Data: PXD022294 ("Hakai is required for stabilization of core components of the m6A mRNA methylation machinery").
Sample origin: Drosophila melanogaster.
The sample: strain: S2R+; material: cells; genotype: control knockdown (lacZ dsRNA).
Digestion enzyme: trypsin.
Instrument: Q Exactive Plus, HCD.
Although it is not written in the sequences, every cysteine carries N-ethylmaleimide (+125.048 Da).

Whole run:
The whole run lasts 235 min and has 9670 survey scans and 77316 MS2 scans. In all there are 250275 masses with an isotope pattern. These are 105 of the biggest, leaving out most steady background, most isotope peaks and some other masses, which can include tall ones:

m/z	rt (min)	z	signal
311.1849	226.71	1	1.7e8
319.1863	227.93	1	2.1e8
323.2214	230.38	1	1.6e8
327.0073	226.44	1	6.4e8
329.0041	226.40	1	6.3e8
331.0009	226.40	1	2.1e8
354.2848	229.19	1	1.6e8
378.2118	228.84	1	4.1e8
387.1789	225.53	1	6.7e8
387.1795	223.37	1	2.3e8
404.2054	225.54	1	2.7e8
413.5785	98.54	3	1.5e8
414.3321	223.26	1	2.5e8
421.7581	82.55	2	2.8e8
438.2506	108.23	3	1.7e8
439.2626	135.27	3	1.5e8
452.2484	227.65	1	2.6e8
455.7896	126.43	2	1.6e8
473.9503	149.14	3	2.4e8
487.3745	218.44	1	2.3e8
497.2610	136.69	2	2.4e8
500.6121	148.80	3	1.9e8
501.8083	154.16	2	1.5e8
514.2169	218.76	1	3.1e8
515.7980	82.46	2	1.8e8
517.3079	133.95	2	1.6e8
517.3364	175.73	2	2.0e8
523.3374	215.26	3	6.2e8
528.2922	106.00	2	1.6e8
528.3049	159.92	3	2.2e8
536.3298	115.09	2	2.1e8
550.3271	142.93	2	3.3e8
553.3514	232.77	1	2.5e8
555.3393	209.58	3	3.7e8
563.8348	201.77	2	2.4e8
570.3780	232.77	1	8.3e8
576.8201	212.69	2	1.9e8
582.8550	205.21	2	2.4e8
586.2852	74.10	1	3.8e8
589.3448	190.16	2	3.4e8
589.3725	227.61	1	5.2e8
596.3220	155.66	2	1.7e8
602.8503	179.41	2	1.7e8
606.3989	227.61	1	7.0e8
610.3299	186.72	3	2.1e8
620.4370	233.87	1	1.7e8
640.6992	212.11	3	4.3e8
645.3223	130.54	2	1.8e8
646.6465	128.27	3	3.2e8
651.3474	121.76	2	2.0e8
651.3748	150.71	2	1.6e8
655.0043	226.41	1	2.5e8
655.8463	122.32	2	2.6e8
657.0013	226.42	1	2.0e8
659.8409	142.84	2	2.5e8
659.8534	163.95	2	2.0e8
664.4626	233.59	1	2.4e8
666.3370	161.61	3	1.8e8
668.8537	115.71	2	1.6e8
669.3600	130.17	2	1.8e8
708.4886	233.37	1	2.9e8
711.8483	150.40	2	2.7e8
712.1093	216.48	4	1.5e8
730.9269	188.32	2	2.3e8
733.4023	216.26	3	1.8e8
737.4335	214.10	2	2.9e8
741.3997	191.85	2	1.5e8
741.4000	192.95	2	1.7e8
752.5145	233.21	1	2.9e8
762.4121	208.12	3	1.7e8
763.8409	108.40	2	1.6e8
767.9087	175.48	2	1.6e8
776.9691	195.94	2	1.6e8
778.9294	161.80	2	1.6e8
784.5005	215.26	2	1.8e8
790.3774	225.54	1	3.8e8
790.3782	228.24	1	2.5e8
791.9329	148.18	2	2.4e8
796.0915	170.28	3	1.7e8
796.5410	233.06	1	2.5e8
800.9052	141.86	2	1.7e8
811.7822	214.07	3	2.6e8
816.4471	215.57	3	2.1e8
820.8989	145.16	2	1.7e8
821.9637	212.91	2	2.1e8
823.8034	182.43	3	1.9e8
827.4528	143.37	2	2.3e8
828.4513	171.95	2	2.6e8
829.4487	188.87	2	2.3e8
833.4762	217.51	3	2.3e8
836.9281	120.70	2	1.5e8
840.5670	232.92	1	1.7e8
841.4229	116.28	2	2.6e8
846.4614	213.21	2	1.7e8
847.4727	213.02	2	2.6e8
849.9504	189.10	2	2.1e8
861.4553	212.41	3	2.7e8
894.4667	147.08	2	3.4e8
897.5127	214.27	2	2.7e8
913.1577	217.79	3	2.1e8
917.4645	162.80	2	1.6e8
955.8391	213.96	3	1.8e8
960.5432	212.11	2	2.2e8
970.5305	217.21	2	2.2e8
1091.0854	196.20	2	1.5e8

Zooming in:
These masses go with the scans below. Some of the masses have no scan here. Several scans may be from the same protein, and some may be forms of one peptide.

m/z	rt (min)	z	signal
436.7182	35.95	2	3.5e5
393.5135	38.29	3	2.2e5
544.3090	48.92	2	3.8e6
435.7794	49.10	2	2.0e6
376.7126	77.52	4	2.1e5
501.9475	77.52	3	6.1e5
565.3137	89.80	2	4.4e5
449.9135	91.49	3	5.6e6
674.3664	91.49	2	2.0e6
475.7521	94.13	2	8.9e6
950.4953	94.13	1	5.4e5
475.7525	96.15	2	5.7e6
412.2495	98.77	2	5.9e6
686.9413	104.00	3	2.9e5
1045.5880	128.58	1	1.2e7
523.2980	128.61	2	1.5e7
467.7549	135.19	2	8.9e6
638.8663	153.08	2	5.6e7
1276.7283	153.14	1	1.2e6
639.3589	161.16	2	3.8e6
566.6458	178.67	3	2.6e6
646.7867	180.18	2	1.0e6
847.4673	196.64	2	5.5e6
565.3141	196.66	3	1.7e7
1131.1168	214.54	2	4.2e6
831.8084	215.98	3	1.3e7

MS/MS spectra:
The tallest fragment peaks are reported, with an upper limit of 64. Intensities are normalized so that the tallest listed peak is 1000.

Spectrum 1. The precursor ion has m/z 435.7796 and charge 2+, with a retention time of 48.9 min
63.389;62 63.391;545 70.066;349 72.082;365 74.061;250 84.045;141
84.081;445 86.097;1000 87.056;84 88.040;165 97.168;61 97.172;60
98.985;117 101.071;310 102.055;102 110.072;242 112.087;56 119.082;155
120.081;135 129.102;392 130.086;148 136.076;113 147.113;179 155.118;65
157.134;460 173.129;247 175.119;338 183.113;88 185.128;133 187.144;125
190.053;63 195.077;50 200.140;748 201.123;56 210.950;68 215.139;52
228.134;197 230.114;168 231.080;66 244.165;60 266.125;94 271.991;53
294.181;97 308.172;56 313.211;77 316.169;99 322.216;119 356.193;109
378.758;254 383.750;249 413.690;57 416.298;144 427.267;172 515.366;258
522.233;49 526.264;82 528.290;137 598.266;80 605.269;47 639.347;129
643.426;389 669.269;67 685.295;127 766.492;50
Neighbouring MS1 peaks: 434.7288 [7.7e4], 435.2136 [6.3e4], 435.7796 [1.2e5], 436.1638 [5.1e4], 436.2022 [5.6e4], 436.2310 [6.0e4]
Fragment ions: 175.119 (y1 +R), 416.298 (y3 +LK), 515.366 (y4 +V), 643.426 (y5 +Q), 322.216 (y5++), 378.758 (y6++ +L), 228.134 (b2 +NL), 356.193 (b3 +Q), 87.056 (a1), 200.140 (a2), 427.267 (prec-NH3++), 72.082 (imm. V), 84.045 (imm. Q-NH3), 84.081 (imm. K-NH3), 86.097 (imm. L/I), 101.071 (imm. Q), 112.087 (imm. R-NH3)
Ranking: {"NLQVLKR": "90%"}

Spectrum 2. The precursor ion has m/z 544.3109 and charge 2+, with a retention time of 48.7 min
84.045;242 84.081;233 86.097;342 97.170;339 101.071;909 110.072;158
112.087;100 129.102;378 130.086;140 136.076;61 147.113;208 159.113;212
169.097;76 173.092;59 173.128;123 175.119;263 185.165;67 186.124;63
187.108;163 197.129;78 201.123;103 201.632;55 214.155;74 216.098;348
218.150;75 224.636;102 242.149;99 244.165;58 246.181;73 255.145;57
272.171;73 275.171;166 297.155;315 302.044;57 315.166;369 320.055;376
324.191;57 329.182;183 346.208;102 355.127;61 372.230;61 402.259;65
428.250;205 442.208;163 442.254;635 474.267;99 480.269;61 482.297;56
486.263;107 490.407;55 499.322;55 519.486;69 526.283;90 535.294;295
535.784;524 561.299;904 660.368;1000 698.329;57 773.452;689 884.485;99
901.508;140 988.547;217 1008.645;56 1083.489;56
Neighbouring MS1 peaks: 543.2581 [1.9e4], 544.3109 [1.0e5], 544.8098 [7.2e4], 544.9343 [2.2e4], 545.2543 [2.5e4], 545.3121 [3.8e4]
Fragment ions: 147.113 (y1 +K), 218.150 (y2 +A), 275.171 (y3 +G), 346.208 (y4 +A), 474.267 (y5 +Q), 561.299 (y6 +S), 660.368 (y7 +V), 773.452 (y8 +L), 901.508 (y9 +Q), 988.547 (y10 +S), 187.108 (b2 +VS), 315.166 (b3 +Q), 428.250 (b4 +L), 129.102 (y1-H2O), 130.086 (y1-NH3), 201.123 (y2-NH3), 329.182 (y4-NH3), 884.485 (y9-NH3), 442.254 (y9-H2O++), 486.263 (y10-NH3++), 169.097 (b2-H2O), 297.155 (b3-H2O), 159.113 (a2), 214.155 (int. QL-CO), 216.098 (int. SQ), 242.149 (int. QL), 84.045 (imm. Q-NH3), 84.081 (imm. K-NH3), 86.097 (imm. L/I), 101.071 (imm. Q)
Ranking: {"VSQLVSQAGAK": "99%"}

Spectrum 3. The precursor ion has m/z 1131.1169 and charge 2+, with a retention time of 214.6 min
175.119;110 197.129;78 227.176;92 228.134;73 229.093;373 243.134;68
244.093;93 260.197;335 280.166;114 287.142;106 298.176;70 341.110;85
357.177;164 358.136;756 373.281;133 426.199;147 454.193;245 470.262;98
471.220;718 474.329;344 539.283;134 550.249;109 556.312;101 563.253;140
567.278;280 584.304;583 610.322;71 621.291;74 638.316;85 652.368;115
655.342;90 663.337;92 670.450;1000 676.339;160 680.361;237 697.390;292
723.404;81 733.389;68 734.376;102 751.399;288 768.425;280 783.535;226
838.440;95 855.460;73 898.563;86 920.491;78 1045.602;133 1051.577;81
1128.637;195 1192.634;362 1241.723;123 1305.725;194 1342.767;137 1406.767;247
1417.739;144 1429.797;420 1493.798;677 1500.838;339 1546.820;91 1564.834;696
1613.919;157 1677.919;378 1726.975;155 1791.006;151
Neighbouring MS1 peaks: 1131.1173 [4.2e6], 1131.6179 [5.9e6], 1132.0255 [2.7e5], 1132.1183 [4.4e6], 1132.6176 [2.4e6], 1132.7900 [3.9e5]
Fragment ions: 260.197 (y2 +LK), 373.281 (y3 +I), 474.329 (y4 +T), 670.450 (y6 +PV), 783.535 (y7 +L), 898.563 (y8 +D), 1045.602 (y9 +M[+15.9949]), 1192.634 (y10 +M[+15.9949]), 1305.725 (y11 +I), 1406.767 (y12 +T), 1493.798 (y13 +S), 1564.834 (y14 +A), 1677.919 (y15 +L), 1791.006 (y16 +L), 229.093 (b2 +NN), 358.136 (b3 +E), 471.220 (b4 +L), 584.304 (b5 +L), 697.390 (b6 +L), 768.425 (b7 +A), 855.460 (b8 +S), 1128.637 (y10-CH4SO), 1241.723 (y11-CH4SO), 1342.767 (y12-CH4SO), 1429.797 (y13-CH4SO), 1500.838 (y14-CH4SO), 1546.820 (y14-H2O), 1613.919 (y15-CH4SO), 341.110 (b3-NH3), 454.193 (b4-NH3), 567.278 (b5-NH3), 680.361 (b6-NH3), 751.399 (b7-NH3), 838.440 (b8-NH3), 1051.577 (b10-H2O), 556.312 (a5), 197.129 (int. PV), 227.176 (int. LL), 243.134 (int. EL), 244.093 (int. NE), 280.166 (int. PVT-H2O), 298.176 (int. PVT), 357.177 (int. NEL), 470.262 (int. NELL)
Ranking: {"NNELLLASTIM[+15.9949]M[+15.9949]DLPVTILK": "90%"}

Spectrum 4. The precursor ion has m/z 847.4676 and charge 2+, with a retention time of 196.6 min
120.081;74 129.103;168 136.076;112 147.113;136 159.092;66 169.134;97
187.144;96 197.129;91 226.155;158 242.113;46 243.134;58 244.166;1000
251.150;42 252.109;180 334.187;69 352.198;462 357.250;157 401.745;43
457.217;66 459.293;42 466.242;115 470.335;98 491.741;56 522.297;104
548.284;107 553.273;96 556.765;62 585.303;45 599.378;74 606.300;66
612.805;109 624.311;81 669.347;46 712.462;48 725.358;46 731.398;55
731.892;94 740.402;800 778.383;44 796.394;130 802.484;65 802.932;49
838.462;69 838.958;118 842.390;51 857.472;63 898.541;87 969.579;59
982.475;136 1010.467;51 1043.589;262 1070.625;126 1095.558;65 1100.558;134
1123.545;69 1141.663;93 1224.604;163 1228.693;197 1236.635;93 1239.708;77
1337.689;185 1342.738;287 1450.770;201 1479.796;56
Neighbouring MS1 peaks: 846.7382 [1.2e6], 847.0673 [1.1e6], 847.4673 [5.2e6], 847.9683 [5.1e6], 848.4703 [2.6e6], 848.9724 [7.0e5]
Fragment ions: 147.113 (y1 +K), 244.166 (y2 +P), 357.250 (y3 +L), 470.335 (y4 +L), 599.378 (y5 +E), 712.462 (y6 +L), 898.541 (y7 +W), 969.579 (y8 +A), 1070.625 (y9 +T), 1141.663 (y10 +A), 1228.693 (y11 +S), 1342.738 (y12 +N), 1479.796 (y13 +H), 740.402 (y13++), 352.198 (b3 +TLH), 466.242 (b4 +N), 553.273 (b5 +S), 624.311 (b6 +A), 725.358 (b7 +T), 796.394 (b8 +A), 982.475 (b9 +W), 491.741 (b9++), 1095.558 (b10 +L), 548.284 (b10++), 1224.604 (b11 +E), 612.805 (b11++), 1337.689 (b12 +L), 669.347 (b12++), 1450.770 (b13 +L), 129.103 (y1-H2O), 226.155 (y2-H2O), 731.398 (y13-H2O++), 731.892 (y13-NH3++), 197.129 (b2-H2O), 334.187 (b3-H2O), 606.300 (b6-H2O), 778.383 (b8-H2O), 187.144 (a2), 838.462 (prec-H2O++), 838.958 (prec-NH3++), 243.134 (int. LE), 251.150 (int. LH), 252.109 (int. HN), 159.092 (imm. W)
Ranking: {"TLHNSATAWLELLPK": "99%"}

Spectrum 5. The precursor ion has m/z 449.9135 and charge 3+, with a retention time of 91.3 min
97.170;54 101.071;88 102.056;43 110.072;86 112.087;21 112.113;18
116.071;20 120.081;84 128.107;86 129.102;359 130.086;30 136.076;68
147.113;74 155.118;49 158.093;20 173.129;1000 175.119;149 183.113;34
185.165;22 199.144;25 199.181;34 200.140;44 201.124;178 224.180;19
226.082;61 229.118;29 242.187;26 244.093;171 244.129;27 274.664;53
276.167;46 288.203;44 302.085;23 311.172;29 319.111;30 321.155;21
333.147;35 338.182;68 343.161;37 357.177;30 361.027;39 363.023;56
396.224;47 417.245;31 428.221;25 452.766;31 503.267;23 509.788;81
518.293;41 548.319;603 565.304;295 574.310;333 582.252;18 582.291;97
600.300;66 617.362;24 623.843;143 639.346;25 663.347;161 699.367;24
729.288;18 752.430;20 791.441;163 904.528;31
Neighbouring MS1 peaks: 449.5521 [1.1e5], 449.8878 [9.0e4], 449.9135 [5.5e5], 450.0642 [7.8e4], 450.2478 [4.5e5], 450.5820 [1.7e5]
Fragment ions: 175.119 (y1 +R), 338.182 (y2 +Y), 548.319 (y4 +PL), 274.664 (y4++), 663.347 (y5 +D), 791.441 (y6 +K), 396.224 (y6++), 904.528 (y7 +I), 452.766 (y7++), 509.788 (y8++ +N), 574.310 (y9++ +E), 623.843 (y10++ +V), 201.124 (b2 +TV), 158.093 (y1-NH3), 321.155 (y2-NH3), 565.304 (y9-H2O++), 183.113 (b2-H2O), 173.129 (a2), 226.082 (int. EN-H2O), 229.118 (int. VE), 242.187 (int. IK), 244.093 (int. EN), 244.129 (int. KD), 343.161 (int. VEN), 357.177 (int. ENI), 102.056 (imm. E), 112.087 (imm. R-NH3), 136.076 (imm. Y)
Ranking: {"TVENIKDPLYR": "99%"}

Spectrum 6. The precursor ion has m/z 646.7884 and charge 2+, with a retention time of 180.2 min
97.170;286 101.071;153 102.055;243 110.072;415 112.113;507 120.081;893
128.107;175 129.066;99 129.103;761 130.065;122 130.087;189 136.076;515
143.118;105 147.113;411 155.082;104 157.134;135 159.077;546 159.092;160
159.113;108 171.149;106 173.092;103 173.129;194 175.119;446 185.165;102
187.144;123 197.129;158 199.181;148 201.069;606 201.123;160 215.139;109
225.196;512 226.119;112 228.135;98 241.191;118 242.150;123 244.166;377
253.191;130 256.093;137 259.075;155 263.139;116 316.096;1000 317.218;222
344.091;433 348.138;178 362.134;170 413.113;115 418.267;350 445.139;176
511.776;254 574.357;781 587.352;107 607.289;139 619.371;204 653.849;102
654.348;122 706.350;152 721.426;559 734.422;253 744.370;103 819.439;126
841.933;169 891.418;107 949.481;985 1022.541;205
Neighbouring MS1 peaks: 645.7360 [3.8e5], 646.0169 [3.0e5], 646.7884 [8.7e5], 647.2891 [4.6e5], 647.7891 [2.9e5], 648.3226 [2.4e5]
Fragment ions: 147.113 (y1 +K), 317.218 (y3 +GL), 418.267 (y4 +T), 574.357 (y6 +GV), 721.426 (y7 +F), 949.481 (y8 +C), 344.091 (b2 +DC), 129.103 (y1-H2O), 130.087 (y1-NH3), 316.096 (a2), 120.081 (imm. F)
Ranking: {"DCCFGVTGLK": "99%"}

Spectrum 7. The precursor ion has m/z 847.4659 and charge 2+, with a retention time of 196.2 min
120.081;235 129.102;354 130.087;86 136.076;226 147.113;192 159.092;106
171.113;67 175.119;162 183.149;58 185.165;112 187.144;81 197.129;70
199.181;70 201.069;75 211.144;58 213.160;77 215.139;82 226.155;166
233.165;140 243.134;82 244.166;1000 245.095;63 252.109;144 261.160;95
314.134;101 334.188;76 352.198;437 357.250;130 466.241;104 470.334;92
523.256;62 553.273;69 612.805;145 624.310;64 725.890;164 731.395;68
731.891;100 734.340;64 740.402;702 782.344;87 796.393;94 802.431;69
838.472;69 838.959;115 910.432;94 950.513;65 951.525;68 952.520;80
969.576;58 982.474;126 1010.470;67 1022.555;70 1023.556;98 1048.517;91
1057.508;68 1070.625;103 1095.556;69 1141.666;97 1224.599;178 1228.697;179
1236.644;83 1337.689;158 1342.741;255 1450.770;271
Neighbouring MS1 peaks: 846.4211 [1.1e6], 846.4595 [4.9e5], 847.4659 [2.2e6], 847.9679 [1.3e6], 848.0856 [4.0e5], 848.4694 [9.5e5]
The same precursor as scan 4 and at about the same time. The peaks in common include that scan's y3, y4, y8, y9, y10, y11, y12 and y13++.
Fragment ions: 147.113 (y1 +K), 244.166 (y2 +P), 357.250 (y3 +L), 470.334 (y4 +L), 969.576 (y8), 1070.625 (y9 +T), 1141.666 (y10 +A), 1228.697 (y11 +S), 1342.741 (y12 +N), 740.402 (y13++ +H), 215.139 (b2 +TL), 352.198 (b3 +H), 466.241 (b4 +N), 553.273 (b5 +S), 624.310 (b6 +A), 796.393 (b8 +TA), 982.474 (b9 +W), 1095.556 (b10 +L), 1224.599 (b11 +E), 612.805 (b11++), 1337.689 (b12 +L), 1450.770 (b13 +L), 725.890 (b13++), 129.102 (y1-H2O), 130.087 (y1-NH3), 226.155 (y2-H2O), 731.395 (y13-H2O++), 731.891 (y13-NH3++), 197.129 (b2-H2O), 334.188 (b3-H2O), 187.144 (a2), 838.959 (prec-NH3++), 183.149 (int. LP-CO), 211.144 (int. LP), 243.134 (int. LE), 252.109 (int. HN), 159.092 (imm. W)
Ranking: {"TLHNSATAWLELLPK": "99%"}

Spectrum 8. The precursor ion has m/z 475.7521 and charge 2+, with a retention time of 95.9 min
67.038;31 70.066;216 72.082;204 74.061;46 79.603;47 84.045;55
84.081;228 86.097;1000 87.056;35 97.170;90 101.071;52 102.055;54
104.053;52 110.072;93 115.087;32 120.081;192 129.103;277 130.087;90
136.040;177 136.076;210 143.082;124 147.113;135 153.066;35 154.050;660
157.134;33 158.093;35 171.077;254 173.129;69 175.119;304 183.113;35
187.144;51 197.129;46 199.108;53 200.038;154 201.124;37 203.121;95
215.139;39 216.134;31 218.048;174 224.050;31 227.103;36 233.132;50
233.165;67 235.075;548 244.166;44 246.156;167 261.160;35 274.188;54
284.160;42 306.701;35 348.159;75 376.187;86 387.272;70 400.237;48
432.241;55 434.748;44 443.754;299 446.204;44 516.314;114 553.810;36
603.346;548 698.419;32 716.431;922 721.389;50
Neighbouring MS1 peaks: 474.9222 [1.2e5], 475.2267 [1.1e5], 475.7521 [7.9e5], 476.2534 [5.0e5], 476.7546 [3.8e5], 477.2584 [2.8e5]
Fragment ions: 175.119 (y1 +R), 274.188 (y2 +V), 387.272 (y3 +L), 516.314 (y4 +E), 603.346 (y5 +S), 716.431 (y6 +L), 432.241 (y7++ +M[+15.9949]), 235.075 (b2 +SM[+15.9949]), 348.159 (b3 +L), 158.093 (y1-NH3), 698.419 (y6-H2O), 400.237 (y7-CH4SO++), 171.077 (b2-CH4SO), 284.160 (b3-CH4SO), 443.754 (prec-CH4SO++), 173.129 (int. LS-CO), 183.113 (int. LS-H2O), 201.124 (int. LS), 72.082 (imm. V), 84.045 (imm. E-H2O), 86.097 (imm. L/I), 102.055 (imm. E), 104.053 (imm. M)
Ranking: {"SM[+15.9949]LSELVR": "99%"}

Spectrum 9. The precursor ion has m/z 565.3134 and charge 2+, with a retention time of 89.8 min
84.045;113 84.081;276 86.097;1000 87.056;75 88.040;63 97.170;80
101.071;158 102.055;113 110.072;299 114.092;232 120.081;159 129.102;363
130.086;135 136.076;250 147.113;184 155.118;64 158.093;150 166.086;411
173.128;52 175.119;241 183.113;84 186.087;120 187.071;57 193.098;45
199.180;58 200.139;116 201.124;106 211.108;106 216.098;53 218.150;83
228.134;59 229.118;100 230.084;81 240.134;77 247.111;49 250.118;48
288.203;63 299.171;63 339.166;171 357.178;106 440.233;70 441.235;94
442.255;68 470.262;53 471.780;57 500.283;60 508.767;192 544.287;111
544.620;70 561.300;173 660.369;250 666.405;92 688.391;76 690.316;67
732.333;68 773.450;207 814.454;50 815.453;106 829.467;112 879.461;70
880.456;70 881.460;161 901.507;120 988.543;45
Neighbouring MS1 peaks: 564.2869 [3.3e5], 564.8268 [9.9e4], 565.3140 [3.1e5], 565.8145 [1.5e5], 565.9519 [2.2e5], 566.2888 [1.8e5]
Against scan 2, this peptide measures about 42.01 Da heavier. Shared peaks include scan 2's y1, y2, y6, y7, y8, y9 and y10. Shifted by that mass: scan 2's b2 to 229.118, b3 to 357.178, b4 to 470.262.
Fragment ions: 147.113 (y1 +K), 218.150 (y2 +A), 561.300 (y6), 660.369 (y7 +V), 773.450 (y8 +L), 901.507 (y9 +Q), 988.543 (y10 +S), 229.118 (b2 +[+42.0106]-VS), 357.178 (b3 +Q), 470.262 (b4 +L), 129.102 (y1-H2O), 130.086 (y1-NH3), 200.139 (y2-H2O), 442.255 (y9-H2O++), 211.108 (b2-H2O), 339.166 (b3-H2O), 114.092 (a1), 201.124 (a2), 84.045 (imm. Q-NH3), 84.081 (imm. K-NH3), 86.097 (imm. L/I), 101.071 (imm. Q)
Ranking: {"[+42.0106]-VSQLVSQAGAK": "85%", "other": "15%"}

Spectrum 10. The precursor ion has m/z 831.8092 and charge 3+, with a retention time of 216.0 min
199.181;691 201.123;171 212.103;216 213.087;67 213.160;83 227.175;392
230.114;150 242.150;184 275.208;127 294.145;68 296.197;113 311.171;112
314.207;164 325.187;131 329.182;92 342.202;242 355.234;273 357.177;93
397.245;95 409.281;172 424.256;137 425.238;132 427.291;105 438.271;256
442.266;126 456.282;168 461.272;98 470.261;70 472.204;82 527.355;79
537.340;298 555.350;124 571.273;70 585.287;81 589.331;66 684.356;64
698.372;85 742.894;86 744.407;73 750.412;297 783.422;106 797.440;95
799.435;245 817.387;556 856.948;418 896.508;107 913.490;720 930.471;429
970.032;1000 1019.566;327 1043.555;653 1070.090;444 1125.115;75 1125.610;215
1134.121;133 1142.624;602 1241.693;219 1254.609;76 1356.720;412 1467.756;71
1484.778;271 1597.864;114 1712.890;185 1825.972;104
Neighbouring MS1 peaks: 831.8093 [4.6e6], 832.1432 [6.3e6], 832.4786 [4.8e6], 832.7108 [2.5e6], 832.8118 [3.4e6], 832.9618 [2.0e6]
Fragment ions: 275.208 (y2 +KK), 461.272 (y4 +GE), 589.331 (y5 +Q), 817.387 (y6 +C), 930.471 (y7 +I), 1043.555 (y8 +L), 1142.624 (y9 +V), 1241.693 (y10 +V), 1356.720 (y11 +D), 1484.778 (y12 +Q), 742.894 (y12++), 1597.864 (y13 +L), 799.435 (y13++), 1712.890 (y14 +D), 856.948 (y14++), 1825.972 (y15 +L), 913.490 (y15++), 970.032 (y16++ +I), 1019.566 (y17++ +V), 1070.090 (y18++ +T), 1134.121 (y19++ +Q), 227.175 (b2 +LL), 355.234 (b3 +Q), 456.282 (b4 +T), 555.350 (b5 +V), 1467.756 (y12-NH3), 1125.115 (y19-H2O++), 438.271 (b4-H2O), 537.340 (b5-H2O), 199.181 (a2), 527.355 (a5), 201.123 (int. TV), 212.103 (int. QT-H2O), 213.160 (int. VI), 230.114 (int. QT), 242.150 (int. LQ), 296.197 (int. TVI-H2O), 311.171 (int. QTV-H2O), 314.207 (int. TVI), 329.182 (int. QTV), 342.202 (int. ILD), 357.177 (int. DLQ), 427.291 (int. TVIL), 442.266 (int. LQTV), 470.261 (int. LDLQ), 472.204 (int. DLQD)
Ranking: {"LLQTVILDLQDVVLICQGEKK": "90%"}

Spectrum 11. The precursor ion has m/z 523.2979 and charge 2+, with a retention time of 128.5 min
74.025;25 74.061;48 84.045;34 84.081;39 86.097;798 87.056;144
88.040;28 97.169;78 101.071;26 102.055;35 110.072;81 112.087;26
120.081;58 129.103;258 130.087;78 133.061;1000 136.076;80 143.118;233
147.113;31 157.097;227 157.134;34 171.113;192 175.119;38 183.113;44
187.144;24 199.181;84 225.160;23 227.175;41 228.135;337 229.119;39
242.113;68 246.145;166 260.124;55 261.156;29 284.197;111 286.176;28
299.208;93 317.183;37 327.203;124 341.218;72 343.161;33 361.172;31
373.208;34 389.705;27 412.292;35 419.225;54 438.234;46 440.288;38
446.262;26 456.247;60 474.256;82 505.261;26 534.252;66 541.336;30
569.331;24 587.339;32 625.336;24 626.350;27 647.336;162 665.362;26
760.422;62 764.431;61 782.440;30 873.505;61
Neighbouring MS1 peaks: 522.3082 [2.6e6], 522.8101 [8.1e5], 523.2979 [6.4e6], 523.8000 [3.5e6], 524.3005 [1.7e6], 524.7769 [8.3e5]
Fragment ions: 133.061 (y1 +N), 246.145 (y2 +L), 317.183 (y3 +A), 505.261 (y5 +ST), 157.097 (b2 +GV), 228.135 (b3 +A), 327.203 (b4 +V), 440.288 (b5 +L), 541.336 (b6 +T), 229.119 (y2-NH3), 782.440 (b9-H2O), 129.103 (a2), 299.208 (a4), 412.292 (a5), 242.113 (int. STA-H2O), 260.124 (int. STA), 286.176 (int. TAL), 361.172 (int. TSTA), 373.208 (int. STAL), 74.061 (imm. T), 86.097 (imm. L/I), 87.056 (imm. N)
Ranking: {"GVAVLTSTALN": "99%"}
Probable co-eluting peptide: GILLLDASNK (2+, m/z 522.31): 147.113 (y1), 171.113 (b2), 261.156 (y2), 284.197 (b3), 419.225 (y4), 534.252 (y5), 647.336 (y6), 760.422 (y7), 873.505 (y8)

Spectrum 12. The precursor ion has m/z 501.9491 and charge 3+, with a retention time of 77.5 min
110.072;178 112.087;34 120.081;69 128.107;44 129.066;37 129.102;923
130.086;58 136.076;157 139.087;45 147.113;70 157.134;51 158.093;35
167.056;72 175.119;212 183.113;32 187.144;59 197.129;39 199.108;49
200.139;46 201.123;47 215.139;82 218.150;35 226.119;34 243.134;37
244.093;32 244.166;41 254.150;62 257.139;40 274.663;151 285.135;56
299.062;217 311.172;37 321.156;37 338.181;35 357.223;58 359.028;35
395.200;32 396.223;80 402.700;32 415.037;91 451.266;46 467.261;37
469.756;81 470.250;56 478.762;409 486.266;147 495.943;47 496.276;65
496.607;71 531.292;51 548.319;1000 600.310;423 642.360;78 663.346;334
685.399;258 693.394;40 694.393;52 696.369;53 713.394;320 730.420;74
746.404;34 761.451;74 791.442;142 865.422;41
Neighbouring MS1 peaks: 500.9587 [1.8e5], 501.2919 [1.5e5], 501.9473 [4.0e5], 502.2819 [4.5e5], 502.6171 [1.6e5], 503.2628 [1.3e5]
Relative to scan 5, this peptide measures about 156.11 Da heavier. The peaks in common include scan 5's y1, y2, y4, y4++, y5, y6 and y6++. Shifted by that mass: scan 5's b2 to 357.223 (b3 here).
Fragment ions: 175.119 (y1 +R), 338.181 (y2 +Y), 451.266 (y3 +L), 548.319 (y4 +P), 274.663 (y4++), 663.346 (y5 +D), 791.442 (y6 +K), 396.223 (y6++), 357.223 (b3 +RTV), 486.266 (b4 +E), 600.310 (b5 +N), 713.394 (b6 +I), 478.762 (b8++ +KD), 158.093 (y1-NH3), 321.156 (y2-NH3), 531.292 (y4-NH3), 696.369 (b6-NH3), 469.756 (b8-H2O++), 470.250 (b8-NH3++), 685.399 (a6), 495.943 (prec-H2O+++), 496.276 (prec-NH3+++), 183.113 (int. TV-H2O), 201.123 (int. TV), 244.093 (int. EN), 112.087 (imm. R-NH3), 136.076 (imm. Y), 496.607 (prec-NH3+++ M+1)
Ranking: {"RTVENIKDPLYR": "99%"}

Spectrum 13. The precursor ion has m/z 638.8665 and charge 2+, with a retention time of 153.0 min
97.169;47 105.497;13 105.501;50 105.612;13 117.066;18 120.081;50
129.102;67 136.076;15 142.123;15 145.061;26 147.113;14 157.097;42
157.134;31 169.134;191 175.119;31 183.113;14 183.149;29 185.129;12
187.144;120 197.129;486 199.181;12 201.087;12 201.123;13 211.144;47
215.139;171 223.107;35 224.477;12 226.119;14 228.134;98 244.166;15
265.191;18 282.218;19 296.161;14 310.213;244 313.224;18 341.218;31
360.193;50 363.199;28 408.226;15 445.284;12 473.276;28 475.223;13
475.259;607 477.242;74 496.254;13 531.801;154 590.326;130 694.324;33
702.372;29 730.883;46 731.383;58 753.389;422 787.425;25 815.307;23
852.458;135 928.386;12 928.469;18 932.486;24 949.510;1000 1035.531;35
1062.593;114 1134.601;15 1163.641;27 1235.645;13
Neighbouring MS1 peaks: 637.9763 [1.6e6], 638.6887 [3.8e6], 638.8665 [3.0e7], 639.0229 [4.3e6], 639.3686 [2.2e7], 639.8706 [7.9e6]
Fragment ions: 175.119 (y1 +R), 363.199 (y3 +ST), 477.242 (y4 +N), 590.326 (y5 +L), 753.389 (y6 +Y), 852.458 (y7 +V), 949.510 (y8 +P), 475.259 (y8++), 1062.593 (y9 +L), 531.801 (y9++), 1163.641 (y10 +T), 215.139 (b2 +LT), 932.486 (y8-NH3), 197.129 (b2-H2O), 310.213 (b3-H2O), 187.144 (a2), 183.149 (int. LP-CO), 211.144 (int. LP), 228.134 (int. LN), 360.193 (int. PVY), 473.276 (int. LPVY), 136.076 (imm. Y)
Ranking: {"LTLPVYLNSTR": "99%"}

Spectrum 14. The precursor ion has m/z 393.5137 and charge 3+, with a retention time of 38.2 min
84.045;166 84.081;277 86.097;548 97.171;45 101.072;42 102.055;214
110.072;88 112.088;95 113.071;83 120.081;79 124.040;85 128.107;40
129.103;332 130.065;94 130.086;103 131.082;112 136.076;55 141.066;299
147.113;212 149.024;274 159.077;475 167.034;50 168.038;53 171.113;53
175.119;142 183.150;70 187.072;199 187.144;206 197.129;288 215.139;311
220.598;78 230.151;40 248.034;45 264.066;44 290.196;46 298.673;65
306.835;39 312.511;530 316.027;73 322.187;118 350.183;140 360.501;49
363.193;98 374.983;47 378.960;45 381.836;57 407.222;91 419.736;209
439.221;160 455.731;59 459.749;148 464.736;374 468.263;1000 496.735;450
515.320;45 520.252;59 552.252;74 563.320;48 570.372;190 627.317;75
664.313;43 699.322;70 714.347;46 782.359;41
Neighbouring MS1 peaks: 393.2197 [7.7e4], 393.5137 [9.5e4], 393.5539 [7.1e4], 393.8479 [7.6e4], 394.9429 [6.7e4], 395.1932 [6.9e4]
Fragment ions: 147.113 (y1 +K), 664.313 (y5), 439.221 (y7++ +GR), 496.735 (y8++ +D), 187.072 (b2 +GE), 129.103 (y1-H2O), 130.086 (y1-NH3), 230.151 (y2-CH4SO), 407.222 (y7-CH4SO++), 464.736 (y8-CH4SO++), 552.252 (y9-H2O++), 159.077 (a2), 84.045 (imm. E-H2O), 84.081 (imm. K-NH3), 102.055 (imm. E), 112.088 (imm. R-NH3)
Ranking: {"GEDGRPSWM[+15.9949]K": "75%", "other": "25%"}

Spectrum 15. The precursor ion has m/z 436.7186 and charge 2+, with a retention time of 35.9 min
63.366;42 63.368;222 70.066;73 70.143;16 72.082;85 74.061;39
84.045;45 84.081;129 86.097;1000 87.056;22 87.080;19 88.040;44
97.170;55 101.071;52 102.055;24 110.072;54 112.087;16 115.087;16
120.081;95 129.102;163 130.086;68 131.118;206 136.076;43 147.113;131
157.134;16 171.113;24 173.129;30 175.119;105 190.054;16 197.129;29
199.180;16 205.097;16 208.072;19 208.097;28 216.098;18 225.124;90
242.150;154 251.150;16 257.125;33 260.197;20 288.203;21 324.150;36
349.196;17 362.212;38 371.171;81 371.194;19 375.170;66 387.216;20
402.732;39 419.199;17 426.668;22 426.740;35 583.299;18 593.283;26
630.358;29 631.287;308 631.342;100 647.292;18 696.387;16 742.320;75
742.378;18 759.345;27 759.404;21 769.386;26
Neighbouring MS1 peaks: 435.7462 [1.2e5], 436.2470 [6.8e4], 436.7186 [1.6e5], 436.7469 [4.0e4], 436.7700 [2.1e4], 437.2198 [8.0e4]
Fragment ions: 147.113 (y1 +K), 375.170 (y2 +C), 631.287 (y5 +GAQ), 759.345 (y6 +Q), 242.150 (b2 +LQ), 129.102 (y1-H2O), 130.086 (y1-NH3), 742.320 (y6-NH3), 225.124 (b2-NH3), 257.125 (int. QGA), 84.045 (imm. Q-NH3), 84.081 (imm. K-NH3), 86.097 (imm. L/I), 101.071 (imm. Q)
Ranking: {"LQGAQCK": "90%"}

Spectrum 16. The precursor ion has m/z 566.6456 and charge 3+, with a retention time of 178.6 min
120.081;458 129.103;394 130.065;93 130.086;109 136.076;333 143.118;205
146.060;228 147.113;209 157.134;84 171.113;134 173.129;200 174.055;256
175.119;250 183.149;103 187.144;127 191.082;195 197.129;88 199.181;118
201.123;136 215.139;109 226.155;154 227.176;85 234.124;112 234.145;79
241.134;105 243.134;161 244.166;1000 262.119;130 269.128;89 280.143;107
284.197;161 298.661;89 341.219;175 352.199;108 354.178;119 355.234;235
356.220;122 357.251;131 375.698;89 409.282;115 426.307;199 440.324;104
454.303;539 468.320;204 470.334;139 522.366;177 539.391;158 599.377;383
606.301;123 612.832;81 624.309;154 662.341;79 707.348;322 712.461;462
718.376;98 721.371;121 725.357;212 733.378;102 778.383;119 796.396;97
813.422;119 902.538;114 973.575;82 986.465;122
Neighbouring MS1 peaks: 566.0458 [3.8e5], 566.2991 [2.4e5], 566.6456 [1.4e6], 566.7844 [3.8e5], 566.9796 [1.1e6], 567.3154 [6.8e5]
Compared with scan 4, this peptide measures about 3.99 Da heavier. The peaks in common include that scan's b7, b8, y1, y2, y3, y4, y5 and y6. Moved by the same mass: scan 4's b9 to 986.465, y7 to 902.538, y8 to 973.575.
Fragment ions: 147.113 (y1 +K), 244.166 (y2 +P), 357.251 (y3 +L), 470.334 (y4 +L), 599.377 (y5 +E), 712.461 (y6 +L), 902.538 (y7 +W[+3.9949]), 973.575 (y8 +A), 215.139 (b2 +TL), 352.199 (b3 +H), 624.309 (b6 +NSA), 725.357 (b7 +T), 796.396 (b8 +A), 986.465 (b9 +W[+3.9949]), 129.103 (y1-H2O), 130.086 (y1-NH3), 226.155 (y2-H2O), 197.129 (b2-H2O), 606.301 (b6-H2O), 707.348 (b7-H2O), 354.178 (b7-H2O++), 778.383 (b8-H2O), 662.341 (b12-H2O++), 187.144 (a2), 356.220 (int. LEL)
Ranking: {"TLHNSATAW[+3.9949]LELLPK": "90%"}

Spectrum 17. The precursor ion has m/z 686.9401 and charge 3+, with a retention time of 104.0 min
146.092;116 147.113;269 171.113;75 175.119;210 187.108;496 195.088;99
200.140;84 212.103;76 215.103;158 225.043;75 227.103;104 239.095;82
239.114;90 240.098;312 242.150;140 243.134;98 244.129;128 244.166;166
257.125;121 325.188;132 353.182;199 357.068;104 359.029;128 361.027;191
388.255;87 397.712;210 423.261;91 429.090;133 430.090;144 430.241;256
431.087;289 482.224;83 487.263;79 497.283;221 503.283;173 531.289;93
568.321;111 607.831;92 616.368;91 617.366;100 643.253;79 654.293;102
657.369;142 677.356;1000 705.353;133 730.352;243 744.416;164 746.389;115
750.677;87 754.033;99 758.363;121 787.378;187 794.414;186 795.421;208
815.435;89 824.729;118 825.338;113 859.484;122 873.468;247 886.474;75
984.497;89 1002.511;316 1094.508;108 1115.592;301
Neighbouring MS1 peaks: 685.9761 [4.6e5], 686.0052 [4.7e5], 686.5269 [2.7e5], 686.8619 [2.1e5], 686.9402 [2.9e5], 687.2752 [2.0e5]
Fragment ions: -
Ranking: no confident match

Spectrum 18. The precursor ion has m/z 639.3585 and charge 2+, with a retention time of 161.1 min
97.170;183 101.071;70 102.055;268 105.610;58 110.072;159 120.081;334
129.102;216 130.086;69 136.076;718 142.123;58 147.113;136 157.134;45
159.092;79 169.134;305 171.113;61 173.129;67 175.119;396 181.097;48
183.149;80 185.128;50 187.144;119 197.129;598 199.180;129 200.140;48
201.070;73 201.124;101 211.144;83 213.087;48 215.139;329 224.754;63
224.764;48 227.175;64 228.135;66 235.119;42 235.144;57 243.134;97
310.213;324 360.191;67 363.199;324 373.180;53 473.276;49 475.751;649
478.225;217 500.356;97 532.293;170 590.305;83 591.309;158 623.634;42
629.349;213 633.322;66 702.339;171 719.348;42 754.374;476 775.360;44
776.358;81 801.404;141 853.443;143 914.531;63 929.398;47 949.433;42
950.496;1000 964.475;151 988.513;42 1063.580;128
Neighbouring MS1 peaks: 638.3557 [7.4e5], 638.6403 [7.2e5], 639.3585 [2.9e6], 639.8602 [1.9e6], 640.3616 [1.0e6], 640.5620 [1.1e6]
Compared with scan 13, the neutral mass is about 0.98 Da heavier. Shared peaks include that scan's b2, y1 and y3. Moved by the same mass: scan 13's y4 to 478.225, y5 to 591.309, y6 to 754.374, y7 to 853.443, y8 to 950.496.
Fragment ions: 175.119 (y1 +R), 363.199 (y3 +ST), 478.225 (y4 +N[+0.9840]), 591.309 (y5 +L), 754.374 (y6 +Y), 853.443 (y7 +V), 950.496 (y8 +P), 475.751 (y8++), 1063.580 (y9 +L), 532.293 (y9++), 215.139 (b2 +LT), 197.129 (b2-H2O), 310.213 (b3-H2O), 187.144 (a2), 183.149 (int. LP-CO), 211.144 (int. LP), 360.191 (int. PVY), 473.276 (int. LPVY), 136.076 (imm. Y)
Ranking: {"LTLPVYLN[+0.9840]STR": "99%"}

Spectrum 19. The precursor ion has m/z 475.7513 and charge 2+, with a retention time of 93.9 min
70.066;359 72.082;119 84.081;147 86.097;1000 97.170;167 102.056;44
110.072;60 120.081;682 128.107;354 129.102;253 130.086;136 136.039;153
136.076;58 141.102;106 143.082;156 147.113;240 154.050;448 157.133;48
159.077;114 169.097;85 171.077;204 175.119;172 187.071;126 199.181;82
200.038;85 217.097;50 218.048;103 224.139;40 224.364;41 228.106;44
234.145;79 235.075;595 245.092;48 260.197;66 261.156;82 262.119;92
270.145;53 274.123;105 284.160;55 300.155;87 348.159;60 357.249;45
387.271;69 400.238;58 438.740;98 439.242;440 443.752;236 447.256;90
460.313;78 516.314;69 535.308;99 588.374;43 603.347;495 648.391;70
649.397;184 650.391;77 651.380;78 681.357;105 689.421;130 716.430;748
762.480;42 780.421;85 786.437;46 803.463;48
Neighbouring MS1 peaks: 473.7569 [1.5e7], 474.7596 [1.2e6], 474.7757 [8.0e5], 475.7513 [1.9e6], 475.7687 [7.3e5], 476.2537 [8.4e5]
The same precursor as scan 8, but 2 min earlier. The peaks in common include that scan's b2, b3, y1, y3, y4, y5 and y6.
Fragment ions: 175.119 (y1 +R), 387.271 (y3 +LV), 516.314 (y4 +E), 603.347 (y5 +S), 716.430 (y6 +L), 235.075 (b2 +SM[+15.9949]), 348.159 (b3 +L), 171.077 (b2-CH4SO), 284.160 (b3-CH4SO), 443.752 (prec-CH4SO++), 72.082 (imm. V), 86.097 (imm. L/I), 102.056 (imm. E)
Ranking: {"SM[+15.9949]LSELVR": "99%"}

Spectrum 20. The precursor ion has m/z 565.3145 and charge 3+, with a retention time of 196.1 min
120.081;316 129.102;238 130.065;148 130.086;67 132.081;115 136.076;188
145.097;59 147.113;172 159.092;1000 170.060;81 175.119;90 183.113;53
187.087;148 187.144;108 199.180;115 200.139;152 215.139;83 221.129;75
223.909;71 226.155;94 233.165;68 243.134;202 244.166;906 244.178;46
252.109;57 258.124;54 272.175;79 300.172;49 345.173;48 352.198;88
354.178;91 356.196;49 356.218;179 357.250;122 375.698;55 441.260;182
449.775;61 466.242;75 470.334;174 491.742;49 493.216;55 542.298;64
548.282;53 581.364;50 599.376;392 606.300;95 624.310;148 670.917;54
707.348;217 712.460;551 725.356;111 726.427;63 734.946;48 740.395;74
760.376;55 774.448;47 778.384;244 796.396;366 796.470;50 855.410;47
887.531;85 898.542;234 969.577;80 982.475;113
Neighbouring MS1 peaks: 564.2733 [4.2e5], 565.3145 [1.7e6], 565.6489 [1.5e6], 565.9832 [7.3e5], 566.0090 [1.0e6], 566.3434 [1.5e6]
Same neutral mass as scan 4, at another charge. The peaks in common include scan 4's y2, y3, y4, y5, y6, y7, y8 and y13++.
Fragment ions: 147.113 (y1 +K), 244.166 (y2 +P), 357.250 (y3 +L), 470.334 (y4 +L), 599.376 (y5 +E), 712.460 (y6 +L), 898.542 (y7 +W), 449.775 (y7++), 969.577 (y8 +A), 740.395 (y13++), 215.139 (b2 +TL), 352.198 (b3 +H), 466.242 (b4 +N), 624.310 (b6 +SA), 725.356 (b7 +T), 796.396 (b8 +A), 982.475 (b9 +W), 491.742 (b9++), 548.282 (b10++ +L), 129.102 (y1-H2O), 130.086 (y1-NH3), 226.155 (y2-H2O), 581.364 (y5-H2O), 441.260 (y7-NH3++), 606.300 (b6-H2O), 707.348 (b7-H2O), 354.178 (b7-H2O++), 778.384 (b8-H2O), 187.144 (a2), 243.134 (int. LE), 252.109 (int. HN), 258.124 (int. AW), 272.175 (int. WL-CO), 300.172 (int. WL), 356.218 (int. LEL), 542.298 (int. WLEL), 159.092 (imm. W)
Ranking: {"TLHNSATAWLELLPK": "99%"}

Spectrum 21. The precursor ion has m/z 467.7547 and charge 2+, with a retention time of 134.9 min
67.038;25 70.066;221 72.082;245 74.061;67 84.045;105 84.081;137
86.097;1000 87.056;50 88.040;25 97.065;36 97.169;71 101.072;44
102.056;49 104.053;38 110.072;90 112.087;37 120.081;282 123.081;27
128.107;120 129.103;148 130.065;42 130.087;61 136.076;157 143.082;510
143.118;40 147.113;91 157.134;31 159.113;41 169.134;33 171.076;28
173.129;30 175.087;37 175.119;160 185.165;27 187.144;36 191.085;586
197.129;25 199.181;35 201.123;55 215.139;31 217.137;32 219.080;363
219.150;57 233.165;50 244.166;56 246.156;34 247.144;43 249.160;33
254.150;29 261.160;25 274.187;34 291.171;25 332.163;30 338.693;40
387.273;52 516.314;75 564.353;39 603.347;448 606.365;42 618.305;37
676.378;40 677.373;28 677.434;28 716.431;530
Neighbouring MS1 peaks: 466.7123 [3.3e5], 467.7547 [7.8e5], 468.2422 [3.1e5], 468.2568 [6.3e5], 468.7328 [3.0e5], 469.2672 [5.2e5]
Relative to scan 19, this peptide measures about 15.99 Da lighter. Shared peaks include that scan's y1, y3, y4, y5 and y6. Shifted by that mass: scan 19's b2 to 219.080, b3 to 332.163.
Fragment ions: 175.119 (y1 +R), 274.187 (y2 +V), 387.273 (y3 +L), 516.314 (y4 +E), 603.347 (y5 +S), 716.431 (y6 +L), 219.080 (b2 +SM), 332.163 (b3 +L), 191.085 (a2), 173.129 (int. LS-CO), 201.123 (int. LS), 72.082 (imm. V), 84.045 (imm. E-H2O), 86.097 (imm. L/I), 102.056 (imm. E), 104.053 (imm. M), 112.087 (imm. R-NH3)
Ranking: {"SMLSELVR": "99%"}

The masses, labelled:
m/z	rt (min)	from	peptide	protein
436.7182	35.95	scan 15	LQGAQCK	Dhc64C
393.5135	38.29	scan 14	GEDGRPSWM[+15.9949]K (uncertain)	Dhc64C, if the peptide is right
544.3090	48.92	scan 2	VSQLVSQAGAK	Dhc64C
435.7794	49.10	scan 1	NLQVLKR	Dhc64C
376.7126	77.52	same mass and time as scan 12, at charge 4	RTVENIKDPLYR	Dhc64C
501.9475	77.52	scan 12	RTVENIKDPLYR	Dhc64C
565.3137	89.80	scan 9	[+42.0106]-VSQLVSQAGAK	Dhc64C
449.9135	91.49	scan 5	TVENIKDPLYR	Dhc64C
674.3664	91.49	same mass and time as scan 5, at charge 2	TVENIKDPLYR	Dhc64C
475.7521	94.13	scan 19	SM[+15.9949]LSELVR	Dhc64C
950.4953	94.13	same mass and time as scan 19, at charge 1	SM[+15.9949]LSELVR	Dhc64C
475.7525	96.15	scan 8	SM[+15.9949]LSELVR	Dhc64C
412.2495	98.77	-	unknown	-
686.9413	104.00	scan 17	unknown	-
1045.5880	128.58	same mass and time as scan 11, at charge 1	GVAVLTSTALN	Dhc64C
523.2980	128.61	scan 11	GVAVLTSTALN	Dhc64C
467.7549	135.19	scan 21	SMLSELVR	Dhc64C
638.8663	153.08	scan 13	LTLPVYLNSTR	Dhc64C
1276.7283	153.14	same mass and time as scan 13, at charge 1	LTLPVYLNSTR	Dhc64C
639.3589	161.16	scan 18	LTLPVYLN[+0.9840]STR	Dhc64C
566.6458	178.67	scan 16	TLHNSATAW[+3.9949]LELLPK	Dhc64C
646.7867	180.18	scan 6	DCCFGVTGLK	Dhc64C
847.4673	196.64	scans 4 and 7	TLHNSATAWLELLPK	Dhc64C
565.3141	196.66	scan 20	TLHNSATAWLELLPK	Dhc64C
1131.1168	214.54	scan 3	NNELLLASTIM[+15.9949]M[+15.9949]DLPVTILK	Dhc64C
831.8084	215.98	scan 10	LLQTVILDLQDVVLICQGEKK	Dhc64C

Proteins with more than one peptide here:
- Scans 1, 2, 3, 4, 5, 6, 7, 8, 9, 10, 11, 12, 13, 15, 16, 18, 19, 20 and 21: 12 peptides of Dynein heavy chain, cytoplasmic (Dhc64C, P37276). These scans cover residues 4369-4401, 4413-4433, 4440-4447, 4482-4492, 4546-4582, 4595-4605 and 4629-4639 of its 4639 residues. Scan 14 may belong here too.